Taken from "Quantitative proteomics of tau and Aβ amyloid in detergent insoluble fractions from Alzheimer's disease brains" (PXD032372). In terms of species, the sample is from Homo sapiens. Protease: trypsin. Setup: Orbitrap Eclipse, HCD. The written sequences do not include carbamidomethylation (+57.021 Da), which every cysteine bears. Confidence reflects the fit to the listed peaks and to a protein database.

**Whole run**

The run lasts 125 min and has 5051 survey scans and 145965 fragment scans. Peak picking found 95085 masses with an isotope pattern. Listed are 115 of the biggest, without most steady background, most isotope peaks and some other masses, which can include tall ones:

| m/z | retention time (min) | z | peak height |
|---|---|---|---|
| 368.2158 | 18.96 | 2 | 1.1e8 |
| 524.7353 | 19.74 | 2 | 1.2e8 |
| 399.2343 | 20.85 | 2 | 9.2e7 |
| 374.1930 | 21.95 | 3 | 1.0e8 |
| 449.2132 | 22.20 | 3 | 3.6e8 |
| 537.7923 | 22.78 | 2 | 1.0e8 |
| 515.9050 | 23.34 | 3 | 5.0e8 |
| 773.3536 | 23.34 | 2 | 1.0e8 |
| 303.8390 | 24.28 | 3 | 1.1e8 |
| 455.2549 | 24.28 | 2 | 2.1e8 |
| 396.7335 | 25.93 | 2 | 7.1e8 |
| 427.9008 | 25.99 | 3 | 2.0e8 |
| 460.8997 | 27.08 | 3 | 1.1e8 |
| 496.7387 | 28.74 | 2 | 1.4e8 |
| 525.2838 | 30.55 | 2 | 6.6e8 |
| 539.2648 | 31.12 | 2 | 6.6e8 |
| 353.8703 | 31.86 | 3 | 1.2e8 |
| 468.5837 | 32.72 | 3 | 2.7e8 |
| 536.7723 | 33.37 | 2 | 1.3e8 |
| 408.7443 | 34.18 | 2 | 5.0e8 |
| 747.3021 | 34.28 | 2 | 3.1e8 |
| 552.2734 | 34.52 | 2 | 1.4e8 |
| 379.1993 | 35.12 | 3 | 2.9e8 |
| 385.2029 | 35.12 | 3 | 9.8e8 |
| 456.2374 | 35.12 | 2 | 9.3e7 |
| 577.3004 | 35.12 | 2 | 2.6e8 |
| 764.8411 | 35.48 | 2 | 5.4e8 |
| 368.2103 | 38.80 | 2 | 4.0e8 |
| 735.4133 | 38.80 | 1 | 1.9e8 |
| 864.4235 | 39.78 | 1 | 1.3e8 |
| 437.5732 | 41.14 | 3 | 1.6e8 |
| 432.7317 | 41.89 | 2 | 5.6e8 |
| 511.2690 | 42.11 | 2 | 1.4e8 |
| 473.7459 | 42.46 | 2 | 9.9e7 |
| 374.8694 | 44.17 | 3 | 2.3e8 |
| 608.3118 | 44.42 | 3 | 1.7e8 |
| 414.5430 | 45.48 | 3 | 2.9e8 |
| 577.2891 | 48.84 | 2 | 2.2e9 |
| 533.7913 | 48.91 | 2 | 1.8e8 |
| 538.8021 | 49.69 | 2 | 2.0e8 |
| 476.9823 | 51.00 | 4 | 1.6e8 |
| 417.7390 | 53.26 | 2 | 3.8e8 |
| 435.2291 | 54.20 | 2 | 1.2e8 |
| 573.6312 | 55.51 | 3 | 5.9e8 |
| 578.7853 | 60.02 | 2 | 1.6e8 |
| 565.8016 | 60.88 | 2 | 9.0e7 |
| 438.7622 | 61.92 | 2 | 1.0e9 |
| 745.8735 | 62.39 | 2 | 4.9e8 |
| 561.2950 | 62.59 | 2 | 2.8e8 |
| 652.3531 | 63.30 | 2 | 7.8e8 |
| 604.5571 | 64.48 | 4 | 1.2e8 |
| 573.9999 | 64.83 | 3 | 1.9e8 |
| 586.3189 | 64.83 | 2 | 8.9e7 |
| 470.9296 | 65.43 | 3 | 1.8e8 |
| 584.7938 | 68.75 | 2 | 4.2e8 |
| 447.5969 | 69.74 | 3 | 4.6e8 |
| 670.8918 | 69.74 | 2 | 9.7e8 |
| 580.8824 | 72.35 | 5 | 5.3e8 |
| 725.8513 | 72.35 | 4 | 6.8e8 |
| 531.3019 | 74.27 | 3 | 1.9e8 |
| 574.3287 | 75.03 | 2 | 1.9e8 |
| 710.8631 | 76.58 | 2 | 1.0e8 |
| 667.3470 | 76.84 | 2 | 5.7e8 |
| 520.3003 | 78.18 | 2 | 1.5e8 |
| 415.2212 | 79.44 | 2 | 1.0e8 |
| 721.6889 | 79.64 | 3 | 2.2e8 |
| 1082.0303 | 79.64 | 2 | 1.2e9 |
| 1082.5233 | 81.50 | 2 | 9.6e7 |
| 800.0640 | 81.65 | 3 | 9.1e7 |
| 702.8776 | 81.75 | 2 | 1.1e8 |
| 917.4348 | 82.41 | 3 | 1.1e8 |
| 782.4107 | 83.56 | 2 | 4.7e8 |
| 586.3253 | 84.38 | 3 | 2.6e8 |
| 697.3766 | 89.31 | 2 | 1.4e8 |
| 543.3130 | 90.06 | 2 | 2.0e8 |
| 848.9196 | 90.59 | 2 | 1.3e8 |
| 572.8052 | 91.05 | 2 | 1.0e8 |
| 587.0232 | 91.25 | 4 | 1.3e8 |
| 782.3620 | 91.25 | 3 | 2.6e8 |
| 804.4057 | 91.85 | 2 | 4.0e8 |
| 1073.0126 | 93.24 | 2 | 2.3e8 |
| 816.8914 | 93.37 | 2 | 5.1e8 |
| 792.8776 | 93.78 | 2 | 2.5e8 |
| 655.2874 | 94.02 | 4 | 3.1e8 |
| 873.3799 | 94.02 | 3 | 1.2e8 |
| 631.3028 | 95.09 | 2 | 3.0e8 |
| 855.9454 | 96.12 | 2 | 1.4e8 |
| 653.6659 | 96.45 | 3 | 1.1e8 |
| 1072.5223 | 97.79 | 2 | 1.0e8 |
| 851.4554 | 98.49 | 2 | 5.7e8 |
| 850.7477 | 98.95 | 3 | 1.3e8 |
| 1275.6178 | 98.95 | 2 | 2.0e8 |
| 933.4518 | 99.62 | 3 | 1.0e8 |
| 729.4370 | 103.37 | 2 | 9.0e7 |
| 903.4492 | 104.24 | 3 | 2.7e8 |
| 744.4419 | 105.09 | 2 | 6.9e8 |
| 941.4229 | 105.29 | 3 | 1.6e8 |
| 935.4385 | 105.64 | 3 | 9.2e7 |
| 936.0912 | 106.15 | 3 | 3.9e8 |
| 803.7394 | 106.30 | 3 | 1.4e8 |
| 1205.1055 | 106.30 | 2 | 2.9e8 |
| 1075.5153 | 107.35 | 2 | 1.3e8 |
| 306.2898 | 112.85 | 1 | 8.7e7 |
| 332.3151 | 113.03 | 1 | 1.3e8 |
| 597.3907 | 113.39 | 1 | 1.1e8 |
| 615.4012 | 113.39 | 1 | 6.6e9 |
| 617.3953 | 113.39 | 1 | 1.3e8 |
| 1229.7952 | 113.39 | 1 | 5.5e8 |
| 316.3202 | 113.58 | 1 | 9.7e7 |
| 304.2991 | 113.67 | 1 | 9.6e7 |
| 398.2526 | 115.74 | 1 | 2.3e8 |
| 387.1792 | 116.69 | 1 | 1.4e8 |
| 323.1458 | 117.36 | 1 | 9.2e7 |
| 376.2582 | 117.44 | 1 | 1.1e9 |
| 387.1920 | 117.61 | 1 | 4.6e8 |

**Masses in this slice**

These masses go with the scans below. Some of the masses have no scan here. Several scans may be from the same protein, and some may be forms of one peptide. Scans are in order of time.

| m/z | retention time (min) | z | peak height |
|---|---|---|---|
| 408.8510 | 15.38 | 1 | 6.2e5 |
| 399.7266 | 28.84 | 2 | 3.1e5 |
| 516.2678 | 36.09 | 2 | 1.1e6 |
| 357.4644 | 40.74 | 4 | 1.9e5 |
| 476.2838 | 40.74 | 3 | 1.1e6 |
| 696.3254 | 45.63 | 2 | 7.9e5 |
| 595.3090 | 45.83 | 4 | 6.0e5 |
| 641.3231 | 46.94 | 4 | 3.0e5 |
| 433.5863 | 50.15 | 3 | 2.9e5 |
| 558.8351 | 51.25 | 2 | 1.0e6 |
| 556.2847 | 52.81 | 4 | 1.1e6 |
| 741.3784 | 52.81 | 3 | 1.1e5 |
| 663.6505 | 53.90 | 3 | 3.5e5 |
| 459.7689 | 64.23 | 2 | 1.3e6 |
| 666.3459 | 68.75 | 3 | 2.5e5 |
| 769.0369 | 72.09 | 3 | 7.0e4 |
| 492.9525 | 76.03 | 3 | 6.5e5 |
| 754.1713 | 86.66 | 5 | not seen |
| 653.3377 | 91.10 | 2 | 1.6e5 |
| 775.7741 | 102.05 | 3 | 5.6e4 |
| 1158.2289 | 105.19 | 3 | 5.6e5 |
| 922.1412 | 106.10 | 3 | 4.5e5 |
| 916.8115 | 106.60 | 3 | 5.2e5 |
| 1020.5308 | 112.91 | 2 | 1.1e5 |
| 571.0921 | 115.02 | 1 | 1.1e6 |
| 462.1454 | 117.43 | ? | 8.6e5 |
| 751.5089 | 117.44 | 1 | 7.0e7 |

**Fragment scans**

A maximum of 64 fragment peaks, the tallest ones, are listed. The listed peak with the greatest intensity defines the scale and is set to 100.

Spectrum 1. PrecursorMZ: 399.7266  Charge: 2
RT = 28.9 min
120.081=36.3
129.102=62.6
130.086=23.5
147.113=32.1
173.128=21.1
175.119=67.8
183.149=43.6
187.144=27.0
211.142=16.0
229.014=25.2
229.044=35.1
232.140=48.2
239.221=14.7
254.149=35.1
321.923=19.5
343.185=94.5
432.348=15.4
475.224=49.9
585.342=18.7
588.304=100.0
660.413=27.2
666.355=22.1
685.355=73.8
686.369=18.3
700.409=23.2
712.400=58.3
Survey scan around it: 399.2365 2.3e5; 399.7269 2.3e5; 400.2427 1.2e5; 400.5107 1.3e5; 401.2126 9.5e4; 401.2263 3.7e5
Peak assignments: 175.119 is y1+; 232.140 is y2+; 475.224 is y4+; 588.304 is y5+; 685.355 is y6+; 343.185 is y6++; 211.142 is b2+; 183.149 is a2+
Likeliest peptide: LPLENGR - 85% / something else - 15%

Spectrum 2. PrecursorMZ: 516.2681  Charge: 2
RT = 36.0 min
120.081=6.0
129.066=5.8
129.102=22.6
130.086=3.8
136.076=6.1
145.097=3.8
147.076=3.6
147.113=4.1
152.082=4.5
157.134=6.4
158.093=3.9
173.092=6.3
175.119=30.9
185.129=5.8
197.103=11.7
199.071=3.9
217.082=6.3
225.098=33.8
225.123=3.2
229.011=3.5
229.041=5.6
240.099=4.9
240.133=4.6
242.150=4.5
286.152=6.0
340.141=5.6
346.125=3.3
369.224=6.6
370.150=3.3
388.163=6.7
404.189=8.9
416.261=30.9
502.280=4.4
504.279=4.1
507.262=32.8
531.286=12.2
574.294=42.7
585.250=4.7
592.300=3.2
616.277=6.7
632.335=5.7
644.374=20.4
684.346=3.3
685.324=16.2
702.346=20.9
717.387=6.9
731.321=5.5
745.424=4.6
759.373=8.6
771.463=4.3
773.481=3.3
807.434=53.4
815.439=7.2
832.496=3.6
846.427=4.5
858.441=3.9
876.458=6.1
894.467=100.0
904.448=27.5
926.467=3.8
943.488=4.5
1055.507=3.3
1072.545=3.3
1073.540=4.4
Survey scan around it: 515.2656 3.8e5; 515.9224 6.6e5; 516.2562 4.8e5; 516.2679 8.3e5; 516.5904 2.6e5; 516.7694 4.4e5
Peak assignments: 175.119 is y1+; 416.261 is y3+; 531.286 is y4+; 644.374 is y5+; 807.434 is y6+; 894.467 is y7+; 225.098 is b2+; 388.163 is b3+; 616.277 is b5+; 158.093 is y1-NH3+; 286.152 is y2-NH3+; 876.458 is y7-H2O+; 370.150 is b3-H2O+; 197.103 is a2+; 507.262 is parent-H2O++; 242.150 is internal LQ; 136.076 is Y immonium
Likeliest peptide: HSYIDLQR - 99%

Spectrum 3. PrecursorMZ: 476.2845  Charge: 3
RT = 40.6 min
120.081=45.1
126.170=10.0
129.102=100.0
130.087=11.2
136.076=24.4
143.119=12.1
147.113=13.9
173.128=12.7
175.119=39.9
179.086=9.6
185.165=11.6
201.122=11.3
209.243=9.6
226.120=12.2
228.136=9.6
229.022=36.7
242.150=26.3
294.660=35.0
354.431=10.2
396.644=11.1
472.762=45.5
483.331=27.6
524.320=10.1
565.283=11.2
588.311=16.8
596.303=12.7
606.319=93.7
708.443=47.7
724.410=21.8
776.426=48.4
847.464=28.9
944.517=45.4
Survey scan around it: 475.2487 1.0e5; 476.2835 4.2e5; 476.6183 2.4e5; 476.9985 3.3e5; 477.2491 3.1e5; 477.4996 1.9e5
Peak assignments: 175.119 is y1+; 606.319 is y5+; 776.426 is y7+; 847.464 is y8+; 944.517 is y9+; 472.762 is y9++; 483.331 is b4+; 708.443 is b7+; 588.311 is y5-H2O+; 294.660 is y5-H2O++; 226.120 is internal PAG; 242.150 is internal LQ
Likeliest peptide: KLQLPAGLESSKR - 99%

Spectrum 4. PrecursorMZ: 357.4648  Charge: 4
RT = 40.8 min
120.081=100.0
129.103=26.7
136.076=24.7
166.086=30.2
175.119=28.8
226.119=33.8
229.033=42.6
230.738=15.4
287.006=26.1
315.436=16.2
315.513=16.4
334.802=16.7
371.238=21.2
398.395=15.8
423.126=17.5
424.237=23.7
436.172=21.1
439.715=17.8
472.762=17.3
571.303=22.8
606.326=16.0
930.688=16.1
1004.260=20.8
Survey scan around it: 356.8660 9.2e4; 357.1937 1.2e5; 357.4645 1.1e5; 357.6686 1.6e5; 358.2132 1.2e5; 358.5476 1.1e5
Same neutral mass as scan 3, in a different charge state and at about the same time. The peaks in common include that scan's y1+, y5+ and y9++.
Peak assignments: 175.119 is y1+; 606.326 is y5+; 424.237 is y8++; 472.762 is y9++; 315.513 is y9+++
Likeliest peptide: KLQLPAGLESSKR - 90%

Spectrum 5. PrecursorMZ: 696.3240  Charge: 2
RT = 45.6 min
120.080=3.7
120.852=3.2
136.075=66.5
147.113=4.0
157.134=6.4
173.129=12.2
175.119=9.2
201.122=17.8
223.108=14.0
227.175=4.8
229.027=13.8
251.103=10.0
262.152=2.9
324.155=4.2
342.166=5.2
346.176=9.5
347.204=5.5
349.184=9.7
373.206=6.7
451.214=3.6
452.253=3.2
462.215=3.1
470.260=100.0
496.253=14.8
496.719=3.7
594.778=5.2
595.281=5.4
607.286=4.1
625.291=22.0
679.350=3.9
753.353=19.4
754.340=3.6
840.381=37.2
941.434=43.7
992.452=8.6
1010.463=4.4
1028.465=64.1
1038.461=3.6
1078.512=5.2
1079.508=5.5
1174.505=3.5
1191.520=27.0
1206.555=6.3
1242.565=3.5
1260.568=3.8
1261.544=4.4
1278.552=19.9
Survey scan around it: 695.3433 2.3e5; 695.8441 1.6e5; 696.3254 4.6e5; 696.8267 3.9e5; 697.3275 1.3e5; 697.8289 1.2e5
Peak assignments: 175.119 is y1+; 262.152 is y2+; 349.184 is y3+; 496.253 is y4+; 625.291 is y5+; 753.353 is y6+; 840.381 is y7+; 941.434 is y8+; 1028.465 is y9+; 1191.520 is y10+; 1278.552 is y11+; 201.122 is b2+; 451.214 is b4+; 607.286 is y5-H2O+; 462.215 is y8-H2O++; 1010.463 is y9-H2O+; 1174.505 is y10-NH3+; 1260.568 is y11-H2O+; 1261.544 is y11-NH3+; 346.176 is b3-H2O+; 173.129 is a2+; 223.108 is internal SY-CO; 251.103 is internal SY; 120.080 is F immonium; 136.075 is Y immonium
Likeliest peptide: LSYSTSQEFSSR - 99%

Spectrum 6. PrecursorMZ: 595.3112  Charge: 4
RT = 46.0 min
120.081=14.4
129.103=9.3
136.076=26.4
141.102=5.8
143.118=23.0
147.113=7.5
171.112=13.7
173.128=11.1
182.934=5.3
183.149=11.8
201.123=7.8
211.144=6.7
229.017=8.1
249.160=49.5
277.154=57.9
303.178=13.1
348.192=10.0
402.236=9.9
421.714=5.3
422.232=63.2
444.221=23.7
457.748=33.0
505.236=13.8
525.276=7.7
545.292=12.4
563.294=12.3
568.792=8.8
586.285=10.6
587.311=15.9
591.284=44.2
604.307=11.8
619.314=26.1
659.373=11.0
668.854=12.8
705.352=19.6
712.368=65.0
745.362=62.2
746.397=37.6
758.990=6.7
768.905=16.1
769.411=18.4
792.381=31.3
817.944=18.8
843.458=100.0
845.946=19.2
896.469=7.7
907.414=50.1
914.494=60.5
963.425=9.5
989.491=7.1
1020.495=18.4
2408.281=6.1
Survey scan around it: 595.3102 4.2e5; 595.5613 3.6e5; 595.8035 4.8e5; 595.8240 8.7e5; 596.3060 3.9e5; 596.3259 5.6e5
Peak assignments: 147.113 is y1+; 402.236 is y4+; 525.276 is y10++; 568.792 is y11++; 619.314 is y12++; 668.854 is y13++; 712.368 is y14++; 768.905 is y15++; 545.292 is y16+++; 845.946 is y17++; 444.221 is b4+; 591.284 is b5+; 745.362 is b7+; 421.714 is b8++; 129.103 is y1-H2O+; 563.294 is a5+; 120.081 is F immonium; 769.411 is y15++ isotope
Likeliest peptide: RASEFPGPLSVTSHGRPEAPGTK - 99%
Further peaks fit a co-eluting peptide: GIIDSTVSDQR [z=2] - 171.112 is b2+; 303.178 is y2+; 505.236 is y4+; 604.307 is y5+; 705.352 is y6+; 792.381 is y7+; 907.414 is y8+; 1020.495 is y9+

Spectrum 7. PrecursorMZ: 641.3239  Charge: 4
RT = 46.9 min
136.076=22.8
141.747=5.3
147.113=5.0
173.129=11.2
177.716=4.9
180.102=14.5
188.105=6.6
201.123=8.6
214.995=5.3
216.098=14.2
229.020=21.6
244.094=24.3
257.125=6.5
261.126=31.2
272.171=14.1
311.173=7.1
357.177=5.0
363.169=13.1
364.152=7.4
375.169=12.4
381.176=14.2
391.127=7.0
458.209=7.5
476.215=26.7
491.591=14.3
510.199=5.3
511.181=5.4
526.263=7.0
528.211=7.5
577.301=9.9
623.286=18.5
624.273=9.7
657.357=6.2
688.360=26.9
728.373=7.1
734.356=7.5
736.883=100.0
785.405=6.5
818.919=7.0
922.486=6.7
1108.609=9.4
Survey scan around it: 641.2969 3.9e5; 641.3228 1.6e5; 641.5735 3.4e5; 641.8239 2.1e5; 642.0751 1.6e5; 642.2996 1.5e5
Peak assignments: 272.171 is y2+; 657.357 is y5+; 922.486 is y7+; 526.263 is y8++; 688.360 is y11++; 736.883 is y12++; 491.591 is y12+++; 244.094 is b3+; 357.177 is b4+; 728.373 is y12-NH3++; 216.098 is a3+; 173.129 is internal LS-CO; 201.123 is internal LS; 257.125 is internal QQ; 136.076 is Y immonium
Likeliest peptide: GDALSLQQNYPPVQEHQQKEPR - 90%

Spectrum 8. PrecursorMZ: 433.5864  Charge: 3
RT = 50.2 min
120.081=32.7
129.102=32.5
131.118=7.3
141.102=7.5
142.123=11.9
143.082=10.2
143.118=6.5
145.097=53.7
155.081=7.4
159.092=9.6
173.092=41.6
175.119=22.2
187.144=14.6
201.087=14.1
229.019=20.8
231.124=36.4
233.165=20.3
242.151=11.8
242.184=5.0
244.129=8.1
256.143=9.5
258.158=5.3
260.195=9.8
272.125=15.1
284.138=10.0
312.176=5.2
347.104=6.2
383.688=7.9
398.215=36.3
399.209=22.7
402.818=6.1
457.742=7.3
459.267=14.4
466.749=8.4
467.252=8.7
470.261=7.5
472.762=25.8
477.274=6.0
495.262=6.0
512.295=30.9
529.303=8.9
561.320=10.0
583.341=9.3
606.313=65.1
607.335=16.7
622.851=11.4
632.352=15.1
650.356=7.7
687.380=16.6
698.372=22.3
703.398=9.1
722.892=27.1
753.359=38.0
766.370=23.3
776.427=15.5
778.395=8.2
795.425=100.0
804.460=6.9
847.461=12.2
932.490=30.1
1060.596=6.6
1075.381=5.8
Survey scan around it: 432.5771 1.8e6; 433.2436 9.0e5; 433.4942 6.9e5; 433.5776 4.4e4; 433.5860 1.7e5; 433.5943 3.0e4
Compared with scan 3, this peptide measures about 128.09 Da lighter. Shared peaks include scan 3's y1+, y7+, y8+ and y9++.
Peak assignments: 175.119 is y1+; 477.274 is y4+; 776.427 is y7+; 847.461 is y8+; 472.762 is y9++; 529.303 is y10++; 242.151 is b2+; 459.267 is y4-H2O+; 804.460 is b8-H2O+
Likeliest peptide: LQLPAGLESSKR - 99%
Further peaks fit a co-eluting peptide: ITAAEALKHPWISHR [z=4] - 312.176 is y2+; 399.209 is y3+; 512.295 is y4+; 698.372 is y5+; 795.425 is y6+; 932.490 is y7+

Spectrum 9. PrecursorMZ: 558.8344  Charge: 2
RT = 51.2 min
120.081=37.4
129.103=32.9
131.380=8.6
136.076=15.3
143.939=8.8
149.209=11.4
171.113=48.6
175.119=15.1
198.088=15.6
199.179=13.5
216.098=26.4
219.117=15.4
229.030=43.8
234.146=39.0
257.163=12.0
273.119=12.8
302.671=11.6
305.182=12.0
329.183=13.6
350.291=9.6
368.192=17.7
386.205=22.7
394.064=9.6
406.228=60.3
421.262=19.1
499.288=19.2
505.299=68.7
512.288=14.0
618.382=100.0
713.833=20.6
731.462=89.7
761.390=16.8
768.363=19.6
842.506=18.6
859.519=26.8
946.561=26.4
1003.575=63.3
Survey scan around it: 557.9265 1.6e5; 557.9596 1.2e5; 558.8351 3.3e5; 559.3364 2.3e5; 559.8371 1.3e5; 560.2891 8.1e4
Peak assignments: 234.146 is y2+; 305.182 is y3+; 406.228 is y4+; 505.299 is y5+; 618.382 is y6+; 731.462 is y7+; 859.519 is y8+; 946.561 is y9+; 1003.575 is y10+; 171.113 is b2+; 386.205 is b4+; 499.288 is b5+; 129.103 is y1-H2O+; 842.506 is y8-NH3+; 421.262 is y8-H2O++; 368.192 is b4-H2O+; 198.088 is internal SQ-H2O; 216.098 is internal SQ; 273.119 is internal GSQ; 329.183 is internal SQL
Likeliest peptide: LGSQLIVTASK - 99%

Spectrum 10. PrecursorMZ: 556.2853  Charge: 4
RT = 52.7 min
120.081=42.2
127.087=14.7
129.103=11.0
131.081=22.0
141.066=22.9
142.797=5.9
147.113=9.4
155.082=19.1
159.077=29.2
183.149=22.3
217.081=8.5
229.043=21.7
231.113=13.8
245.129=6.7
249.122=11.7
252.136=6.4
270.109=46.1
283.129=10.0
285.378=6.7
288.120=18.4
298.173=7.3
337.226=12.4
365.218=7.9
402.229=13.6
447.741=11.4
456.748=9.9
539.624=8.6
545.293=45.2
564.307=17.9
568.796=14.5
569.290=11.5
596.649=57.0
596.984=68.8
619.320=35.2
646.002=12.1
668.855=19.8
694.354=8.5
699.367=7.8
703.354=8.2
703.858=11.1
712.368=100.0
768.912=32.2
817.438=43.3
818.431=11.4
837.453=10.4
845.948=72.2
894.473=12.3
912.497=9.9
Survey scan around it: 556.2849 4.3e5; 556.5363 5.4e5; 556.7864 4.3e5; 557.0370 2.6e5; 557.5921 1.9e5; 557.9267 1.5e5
Against scan 6, this peptide measures about 156.10 Da lighter. Shared peaks include that scan's y4+, y11++, y12++, y13++, y14++, y15++, y16+++ and y17++. Shifted by that mass: that scan's b4+ to 288.120 (b3+ here).
Peak assignments: 147.113 is y1+; 402.229 is y4+; 699.367 is y7+; 912.497 is y9+; 456.748 is y9++; 568.796 is y11++; 619.320 is y12++; 668.855 is y13++; 712.368 is y14++; 768.912 is y15++; 817.438 is y16++; 545.293 is y16+++; 845.948 is y17++; 564.307 is y17+++; 894.473 is y18++; 596.649 is y18+++; 159.077 is b2+; 288.120 is b3+; 129.103 is y1-H2O+; 837.453 is y8-H2O+; 447.741 is y9-H2O++; 703.354 is y14-H2O++; 703.858 is y14-NH3++; 141.066 is b2-H2O+; 270.109 is b3-H2O+; 131.081 is a2+; 127.087 is internal PG-CO; 155.082 is internal PG; 217.081 is internal SE; 245.129 is internal FP; 252.136 is internal PGP; 365.218 is internal PGPL; 120.081 is F immonium; 596.984 is y18+++ isotope
Likeliest peptide: ASEFPGPLSVTSHGRPEAPGTK - 99%

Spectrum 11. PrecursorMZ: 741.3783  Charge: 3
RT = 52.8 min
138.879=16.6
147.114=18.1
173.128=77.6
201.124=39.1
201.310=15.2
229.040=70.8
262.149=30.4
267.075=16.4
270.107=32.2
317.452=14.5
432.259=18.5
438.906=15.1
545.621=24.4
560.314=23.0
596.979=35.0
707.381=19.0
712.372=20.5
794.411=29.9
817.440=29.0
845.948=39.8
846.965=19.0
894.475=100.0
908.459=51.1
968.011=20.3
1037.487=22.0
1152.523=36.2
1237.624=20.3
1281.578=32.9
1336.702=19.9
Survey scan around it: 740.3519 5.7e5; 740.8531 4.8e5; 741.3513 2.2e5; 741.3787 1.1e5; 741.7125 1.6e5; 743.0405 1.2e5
Same neutral mass as scan 10, at another charge and at about the same time. Shared peaks include scan 10's y1+, y14++, y16++, y17++ and y18++.
Peak assignments: 147.114 is y1+; 1237.624 is y12+; 1336.702 is y13+; 712.372 is y14++; 817.440 is y16++; 845.948 is y17++; 894.475 is y18++; 968.011 is y19++; 270.107 is b3-H2O+
Likeliest peptide: ASEFPGPLSVTSHGRPEAPGTK - 90%

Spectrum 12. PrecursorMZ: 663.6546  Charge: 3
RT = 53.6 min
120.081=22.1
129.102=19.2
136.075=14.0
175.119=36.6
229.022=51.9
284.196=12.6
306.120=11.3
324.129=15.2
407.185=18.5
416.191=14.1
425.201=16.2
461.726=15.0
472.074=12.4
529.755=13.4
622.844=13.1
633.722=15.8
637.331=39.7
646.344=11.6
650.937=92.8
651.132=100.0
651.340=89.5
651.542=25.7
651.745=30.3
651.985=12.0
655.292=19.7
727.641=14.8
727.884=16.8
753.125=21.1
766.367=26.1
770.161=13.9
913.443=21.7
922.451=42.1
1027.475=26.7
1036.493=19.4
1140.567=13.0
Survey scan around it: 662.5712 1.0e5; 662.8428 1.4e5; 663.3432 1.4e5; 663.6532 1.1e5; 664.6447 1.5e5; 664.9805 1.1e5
Peak assignments: 175.119 is y1+; 637.331 is y5+; 766.367 is y6+; 913.443 is y7+; 1027.475 is y8+; 1140.567 is y9+; 324.129 is b3+; 425.201 is b8++; 306.120 is b3-H2O+; 416.191 is b8-H2O++; 529.755 is b10-H2O++; 120.081 is F immonium; 136.075 is Y immonium
Likeliest peptide: EGHTSVHTLNFEYAVER - 90%

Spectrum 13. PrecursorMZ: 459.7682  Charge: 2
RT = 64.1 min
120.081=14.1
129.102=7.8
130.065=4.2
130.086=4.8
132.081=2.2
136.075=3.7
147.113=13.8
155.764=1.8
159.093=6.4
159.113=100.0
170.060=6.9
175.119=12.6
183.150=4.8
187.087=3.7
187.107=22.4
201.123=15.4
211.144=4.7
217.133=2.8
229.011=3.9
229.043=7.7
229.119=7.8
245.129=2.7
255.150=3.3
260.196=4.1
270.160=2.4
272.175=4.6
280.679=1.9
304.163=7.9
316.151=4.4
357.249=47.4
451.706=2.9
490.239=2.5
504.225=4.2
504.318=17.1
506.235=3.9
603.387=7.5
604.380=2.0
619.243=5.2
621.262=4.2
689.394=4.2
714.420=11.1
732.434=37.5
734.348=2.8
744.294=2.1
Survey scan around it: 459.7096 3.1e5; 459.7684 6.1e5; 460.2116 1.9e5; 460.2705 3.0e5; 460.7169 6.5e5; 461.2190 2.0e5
Peak assignments: 147.113 is y1+; 260.196 is y2+; 357.249 is y3+; 504.318 is y4+; 603.387 is y5+; 732.434 is y6+; 187.107 is b2+; 316.151 is b3+; 129.102 is y1-H2O+; 130.086 is y1-NH3+; 714.420 is y6-H2O+; 159.113 is a2+; 183.150 is internal PL-CO; 201.123 is internal VE-CO; 211.144 is internal PL; 217.133 is internal FP-CO; 229.119 is internal VE; 245.129 is internal FP; 120.081 is F immonium
Likeliest peptide: SVEVFPLK - 99%

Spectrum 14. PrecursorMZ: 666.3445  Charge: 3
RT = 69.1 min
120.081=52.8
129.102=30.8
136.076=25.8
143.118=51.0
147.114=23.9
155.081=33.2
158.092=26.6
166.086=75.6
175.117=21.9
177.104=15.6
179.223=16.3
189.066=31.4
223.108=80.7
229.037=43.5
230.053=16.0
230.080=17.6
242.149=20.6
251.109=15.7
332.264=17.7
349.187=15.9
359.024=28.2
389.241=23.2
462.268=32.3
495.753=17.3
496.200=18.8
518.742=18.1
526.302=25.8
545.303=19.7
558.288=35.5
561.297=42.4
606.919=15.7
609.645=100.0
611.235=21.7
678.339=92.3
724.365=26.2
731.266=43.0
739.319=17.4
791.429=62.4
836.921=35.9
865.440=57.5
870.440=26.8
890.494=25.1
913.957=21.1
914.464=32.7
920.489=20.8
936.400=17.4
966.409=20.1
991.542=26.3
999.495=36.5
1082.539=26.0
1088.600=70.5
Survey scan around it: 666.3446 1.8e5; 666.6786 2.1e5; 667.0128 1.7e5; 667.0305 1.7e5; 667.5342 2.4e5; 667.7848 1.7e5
Peak assignments: 175.117 is y1+; 349.187 is y3+; 462.268 is y4+; 678.339 is y6+; 791.429 is y7+; 890.494 is y8+; 991.542 is y9+; 1088.600 is y10+; 836.921 is y15++; 865.440 is y16++; 913.957 is y17++; 609.645 is y17+++; 158.092 is y1-NH3+; 143.118 is a2+; 611.235 is internal PGPEDD; 914.464 is y17++ isotope
Likeliest peptide: GLPGPEDDKPTVISELSSR - 99%

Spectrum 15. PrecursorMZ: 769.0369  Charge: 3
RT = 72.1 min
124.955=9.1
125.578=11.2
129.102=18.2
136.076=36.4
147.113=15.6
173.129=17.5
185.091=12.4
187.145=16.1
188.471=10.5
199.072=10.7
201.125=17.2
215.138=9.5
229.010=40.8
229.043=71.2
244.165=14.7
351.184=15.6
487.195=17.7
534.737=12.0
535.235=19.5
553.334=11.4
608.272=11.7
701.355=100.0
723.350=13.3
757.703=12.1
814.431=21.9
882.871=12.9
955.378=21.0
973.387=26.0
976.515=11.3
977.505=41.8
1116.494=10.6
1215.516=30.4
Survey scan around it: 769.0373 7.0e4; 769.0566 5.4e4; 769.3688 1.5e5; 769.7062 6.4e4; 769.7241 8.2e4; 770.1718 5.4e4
Peak assignments: 701.355 is y6+; 351.184 is y6++; 814.431 is y7+; 977.505 is y8+; 723.350 is y20+++; 973.387 is b10+; 487.195 is b10++; 1215.516 is b12+; 608.272 is b12++; 955.378 is b10-H2O+; 534.737 is b11-H2O++; 173.129 is internal SI-CO; 201.125 is internal SI; 136.076 is Y immonium
Likeliest peptide: HSSATESADSIEIYIPEAQTR - 90%

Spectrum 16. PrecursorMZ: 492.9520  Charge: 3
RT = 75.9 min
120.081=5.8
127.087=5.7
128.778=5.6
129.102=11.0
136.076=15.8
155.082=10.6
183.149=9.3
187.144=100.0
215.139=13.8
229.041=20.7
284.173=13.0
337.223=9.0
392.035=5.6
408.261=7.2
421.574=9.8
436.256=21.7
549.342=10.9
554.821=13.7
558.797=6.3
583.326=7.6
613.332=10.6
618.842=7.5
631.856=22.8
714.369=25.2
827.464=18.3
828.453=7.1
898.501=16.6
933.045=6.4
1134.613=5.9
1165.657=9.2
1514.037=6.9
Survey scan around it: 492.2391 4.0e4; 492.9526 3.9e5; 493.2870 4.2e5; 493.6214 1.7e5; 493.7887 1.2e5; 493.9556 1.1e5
Peak assignments: 284.173 is y2+; 613.332 is y5+; 714.369 is y6+; 827.464 is y7+; 898.501 is y8+; 554.821 is y10++; 1165.657 is y11+; 583.326 is y11++; 631.856 is y12++; 421.574 is y12+++; 215.139 is b2+; 129.102 is y1-H2O+; 187.144 is a2+; 127.087 is internal PG-CO; 155.082 is internal PG; 436.256 is internal PGPLA; 549.342 is internal PGPLAL
Likeliest peptide: TLPGPLALTSLEHK - 99%

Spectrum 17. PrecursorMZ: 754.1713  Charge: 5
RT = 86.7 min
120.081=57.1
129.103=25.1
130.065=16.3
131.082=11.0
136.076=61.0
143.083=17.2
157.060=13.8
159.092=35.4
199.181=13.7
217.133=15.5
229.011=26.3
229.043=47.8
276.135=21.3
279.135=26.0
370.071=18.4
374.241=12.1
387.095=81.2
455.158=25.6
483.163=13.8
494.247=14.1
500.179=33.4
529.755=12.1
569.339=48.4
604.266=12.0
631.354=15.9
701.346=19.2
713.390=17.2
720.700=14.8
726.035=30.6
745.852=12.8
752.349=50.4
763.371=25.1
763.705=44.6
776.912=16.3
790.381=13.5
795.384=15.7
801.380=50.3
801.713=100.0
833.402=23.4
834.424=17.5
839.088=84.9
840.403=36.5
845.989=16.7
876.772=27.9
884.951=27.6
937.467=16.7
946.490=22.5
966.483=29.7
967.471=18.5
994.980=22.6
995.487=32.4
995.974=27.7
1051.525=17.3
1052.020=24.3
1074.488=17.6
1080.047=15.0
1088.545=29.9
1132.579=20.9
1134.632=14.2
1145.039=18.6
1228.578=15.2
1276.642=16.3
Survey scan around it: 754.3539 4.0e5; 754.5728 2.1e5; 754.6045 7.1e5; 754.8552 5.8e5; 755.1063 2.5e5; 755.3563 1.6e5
Peak assignments: 569.339 is y5+; 631.354 is y11++; 776.912 is y13++; 834.424 is y14++; 884.951 is y15++; 966.483 is y16++; 1088.545 is y18++; 726.035 is y18+++; 143.083 is b2+; 604.266 is b7+; 840.403 is b9+; 937.467 is b10+; 1276.642 is b13+; 1080.047 is y18-NH3++; 276.135 is internal AFG; 120.081 is F immonium; 136.076 is Y immonium; 159.092 is W immonium
Likeliest peptide: AAFGGAEHVPPELWEPFYTDQYAQEHVKPPVTR - 90%

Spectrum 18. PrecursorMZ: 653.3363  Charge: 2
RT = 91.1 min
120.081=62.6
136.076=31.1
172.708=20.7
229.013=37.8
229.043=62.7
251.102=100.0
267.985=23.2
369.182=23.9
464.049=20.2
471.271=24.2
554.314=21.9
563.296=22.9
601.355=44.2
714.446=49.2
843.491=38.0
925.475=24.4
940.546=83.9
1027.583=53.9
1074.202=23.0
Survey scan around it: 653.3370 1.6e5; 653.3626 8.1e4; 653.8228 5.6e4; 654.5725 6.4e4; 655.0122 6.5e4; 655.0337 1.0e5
Peak assignments: 601.355 is y5+; 714.446 is y6+; 843.491 is y7+; 940.546 is y8+; 1027.583 is y9+; 251.102 is a2+; 136.076 is Y immonium
Likeliest peptide: DYSPELAELIR - 99%

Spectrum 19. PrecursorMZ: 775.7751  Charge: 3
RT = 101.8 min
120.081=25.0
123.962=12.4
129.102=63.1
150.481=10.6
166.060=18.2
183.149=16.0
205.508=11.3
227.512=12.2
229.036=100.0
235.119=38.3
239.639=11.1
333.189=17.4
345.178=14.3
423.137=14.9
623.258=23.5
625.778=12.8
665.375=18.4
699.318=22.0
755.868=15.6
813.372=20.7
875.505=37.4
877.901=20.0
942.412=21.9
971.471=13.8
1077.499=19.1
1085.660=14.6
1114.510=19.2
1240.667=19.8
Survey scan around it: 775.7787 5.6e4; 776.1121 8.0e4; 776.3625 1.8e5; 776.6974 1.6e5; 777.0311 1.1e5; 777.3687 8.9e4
Peak assignments: 665.375 is y6+; 333.189 is y6++; 875.505 is y8+; 1085.660 is y10+; 1240.667 is b12+
Likeliest peptide: DALSQPHPALPLPLPLPPQPAR - 60% / something else - 40%

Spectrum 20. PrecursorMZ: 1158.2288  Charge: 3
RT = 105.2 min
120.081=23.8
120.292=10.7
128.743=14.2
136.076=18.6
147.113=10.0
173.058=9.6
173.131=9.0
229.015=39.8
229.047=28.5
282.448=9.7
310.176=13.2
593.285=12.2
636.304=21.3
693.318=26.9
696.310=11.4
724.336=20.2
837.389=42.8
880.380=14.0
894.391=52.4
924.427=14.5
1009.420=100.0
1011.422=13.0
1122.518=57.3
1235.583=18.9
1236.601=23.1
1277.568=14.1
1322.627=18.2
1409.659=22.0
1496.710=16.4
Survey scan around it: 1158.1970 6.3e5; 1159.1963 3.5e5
Peak assignments: nothing assigned
Likeliest peptide: unassigned

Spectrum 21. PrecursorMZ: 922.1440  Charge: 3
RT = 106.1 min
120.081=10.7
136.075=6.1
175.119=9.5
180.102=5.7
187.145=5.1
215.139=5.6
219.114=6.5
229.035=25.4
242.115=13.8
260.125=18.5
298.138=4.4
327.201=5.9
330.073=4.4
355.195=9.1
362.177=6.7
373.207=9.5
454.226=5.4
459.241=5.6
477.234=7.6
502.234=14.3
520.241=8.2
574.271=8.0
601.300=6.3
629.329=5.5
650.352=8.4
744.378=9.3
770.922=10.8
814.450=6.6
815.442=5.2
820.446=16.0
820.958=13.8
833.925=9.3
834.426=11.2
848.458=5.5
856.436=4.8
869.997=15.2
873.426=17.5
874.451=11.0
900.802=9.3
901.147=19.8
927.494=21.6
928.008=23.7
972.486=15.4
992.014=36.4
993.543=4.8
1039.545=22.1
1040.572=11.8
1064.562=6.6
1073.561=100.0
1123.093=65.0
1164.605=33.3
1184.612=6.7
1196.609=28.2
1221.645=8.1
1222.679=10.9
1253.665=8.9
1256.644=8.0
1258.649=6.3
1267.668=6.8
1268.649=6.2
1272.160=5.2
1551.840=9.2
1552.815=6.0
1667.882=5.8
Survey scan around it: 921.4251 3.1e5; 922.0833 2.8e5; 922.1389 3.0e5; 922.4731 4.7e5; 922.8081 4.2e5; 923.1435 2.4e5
Peak assignments: 175.119 is y1+; 327.201 is y5++; 650.352 is y12++; 770.922 is y14++; 820.446 is y15++; 869.997 is y16++; 927.494 is y17++; 992.014 is y18++; 1073.561 is y19++; 1123.093 is y20++; 1196.609 is y21++; 260.125 is b3+; 373.207 is b4+; 520.241 is b5+; 1039.545 is y9-NH3+; 1064.562 is y19-H2O++; 1164.605 is y21-CH4SO++; 242.115 is b3-H2O+; 355.195 is b4-H2O+; 502.234 is b5-H2O+; 601.300 is b6-H2O+; 187.145 is internal TL-CO; 215.139 is internal TL; 362.177 is internal TLM[Oxidation]; 120.081 is F immonium; 136.075 is Y immonium
Likeliest peptide: SATLM[Oxidation]VYEDVVQIVSGFQGARPQPR - 99%

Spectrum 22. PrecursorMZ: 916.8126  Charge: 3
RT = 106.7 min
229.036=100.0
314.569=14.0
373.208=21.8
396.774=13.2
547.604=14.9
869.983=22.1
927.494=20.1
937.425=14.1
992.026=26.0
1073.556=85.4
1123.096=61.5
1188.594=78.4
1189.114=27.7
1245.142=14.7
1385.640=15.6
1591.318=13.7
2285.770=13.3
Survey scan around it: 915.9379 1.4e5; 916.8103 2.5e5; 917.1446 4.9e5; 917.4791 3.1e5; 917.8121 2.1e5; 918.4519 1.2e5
Compared with scan 21, the neutral mass is about 15.99 Da lighter. The peaks in common include that scan's b4+, y16++, y17++, y18++, y19++ and y20++. Moved by the same mass, divided by the ion's charge: scan 21's y21++ to 1188.594.
Peak assignments: 869.983 is y16++; 927.494 is y17++; 992.026 is y18++; 1073.556 is y19++; 1123.096 is y20++; 1188.594 is y21++; 1245.142 is y22++; 373.208 is b4+
Likeliest peptide: SATLMVYEDVVQIVSGFQGARPQPR - 90%

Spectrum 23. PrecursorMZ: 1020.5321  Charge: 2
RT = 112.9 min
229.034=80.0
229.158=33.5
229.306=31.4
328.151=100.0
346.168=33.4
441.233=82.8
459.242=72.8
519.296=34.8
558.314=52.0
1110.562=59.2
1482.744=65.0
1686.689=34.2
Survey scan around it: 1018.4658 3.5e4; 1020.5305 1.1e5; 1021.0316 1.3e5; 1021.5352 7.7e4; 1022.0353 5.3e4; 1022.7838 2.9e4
Peak assignments: 519.296 is y4+; 1110.562 is y9+; 1482.744 is y13+; 346.168 is b3+; 459.242 is b4+; 558.314 is b5+; 328.151 is b3-H2O+; 441.233 is b4-H2O+
Likeliest peptide: [Acetyl]-TTTLVSATIFDLSEVLCK - 90%

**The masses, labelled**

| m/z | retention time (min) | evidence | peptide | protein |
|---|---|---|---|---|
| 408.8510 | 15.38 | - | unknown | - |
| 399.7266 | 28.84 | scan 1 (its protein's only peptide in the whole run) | LPLENGR | PGP (rests on one peptide) |
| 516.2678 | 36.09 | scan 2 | HSYIDLQR | FAM171A1 |
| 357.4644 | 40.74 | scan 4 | KLQLPAGLESSKR | FAM171A1 |
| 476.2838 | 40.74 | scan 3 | KLQLPAGLESSKR | FAM171A1 |
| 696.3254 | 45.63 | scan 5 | LSYSTSQEFSSR | FAM171A1 |
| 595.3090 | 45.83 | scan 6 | RASEFPGPLSVTSHGRPEAPGTK | FAM171A1 |
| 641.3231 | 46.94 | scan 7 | GDALSLQQNYPPVQEHQQKEPR | FAM171A1 |
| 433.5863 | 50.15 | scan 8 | LQLPAGLESSKR | FAM171A1 |
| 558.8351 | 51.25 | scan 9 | LGSQLIVTASK | FAM171A1 |
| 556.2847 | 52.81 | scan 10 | ASEFPGPLSVTSHGRPEAPGTK | FAM171A1 |
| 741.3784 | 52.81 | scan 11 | ASEFPGPLSVTSHGRPEAPGTK | FAM171A1 |
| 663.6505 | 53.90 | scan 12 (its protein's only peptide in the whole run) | EGHTSVHTLNFEYAVER | SPG7 (rests on one peptide) |
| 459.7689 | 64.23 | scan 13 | SVEVFPLK | FAM171A1 |
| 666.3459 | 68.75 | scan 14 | GLPGPEDDKPTVISELSSR | SHANK3 |
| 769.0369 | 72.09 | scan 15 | HSSATESADSIEIYIPEAQTR | DLGAP3 |
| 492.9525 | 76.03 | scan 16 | TLPGPLALTSLEHK | CAMSAP3 |
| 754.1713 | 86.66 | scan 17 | AAFGGAEHVPPELWEPFYTDQYAQEHVKPPVTR | CAMSAP3 |
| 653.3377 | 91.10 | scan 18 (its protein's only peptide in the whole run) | DYSPELAELIR | NEK4 (rests on one peptide) |
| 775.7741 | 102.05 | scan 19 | DALSQPHPALPLPLPLPPQPAR (uncertain) | NYAP1, if the peptide is right |
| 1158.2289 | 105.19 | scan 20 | unknown | - |
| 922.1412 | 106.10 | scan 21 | SATLM[Oxidation]VYEDVVQIVSGFQGARPQPR | FAM171A1 |
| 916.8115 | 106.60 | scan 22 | SATLMVYEDVVQIVSGFQGARPQPR | FAM171A1 |
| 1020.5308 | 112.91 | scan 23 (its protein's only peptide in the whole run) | [Acetyl]-TTTLVSATIFDLSEVLCK | ZFP36L1 (rests on one peptide) |
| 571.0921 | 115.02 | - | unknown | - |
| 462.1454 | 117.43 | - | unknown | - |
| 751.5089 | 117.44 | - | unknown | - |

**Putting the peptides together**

- Scans 2, 3, 4, 5, 6, 7, 8, 9, 10, 11, 13, 21 and 22: 10 peptides of Protein FAM171A1 (FAM171A1, Q5VUB5). These scans cover residues 82-92, 122-146, 341-353, 369-391, 417-428, 460-467, 722-729 and 757-778 of its 890 residues.
- Scans 16 and 17: 2 peptides of Calmodulin-regulated spectrin-associated protein 3 (CAMSAP3, Q9P1Y5). These scans cover residues 44-76 and 155-168 of its 1249 residues.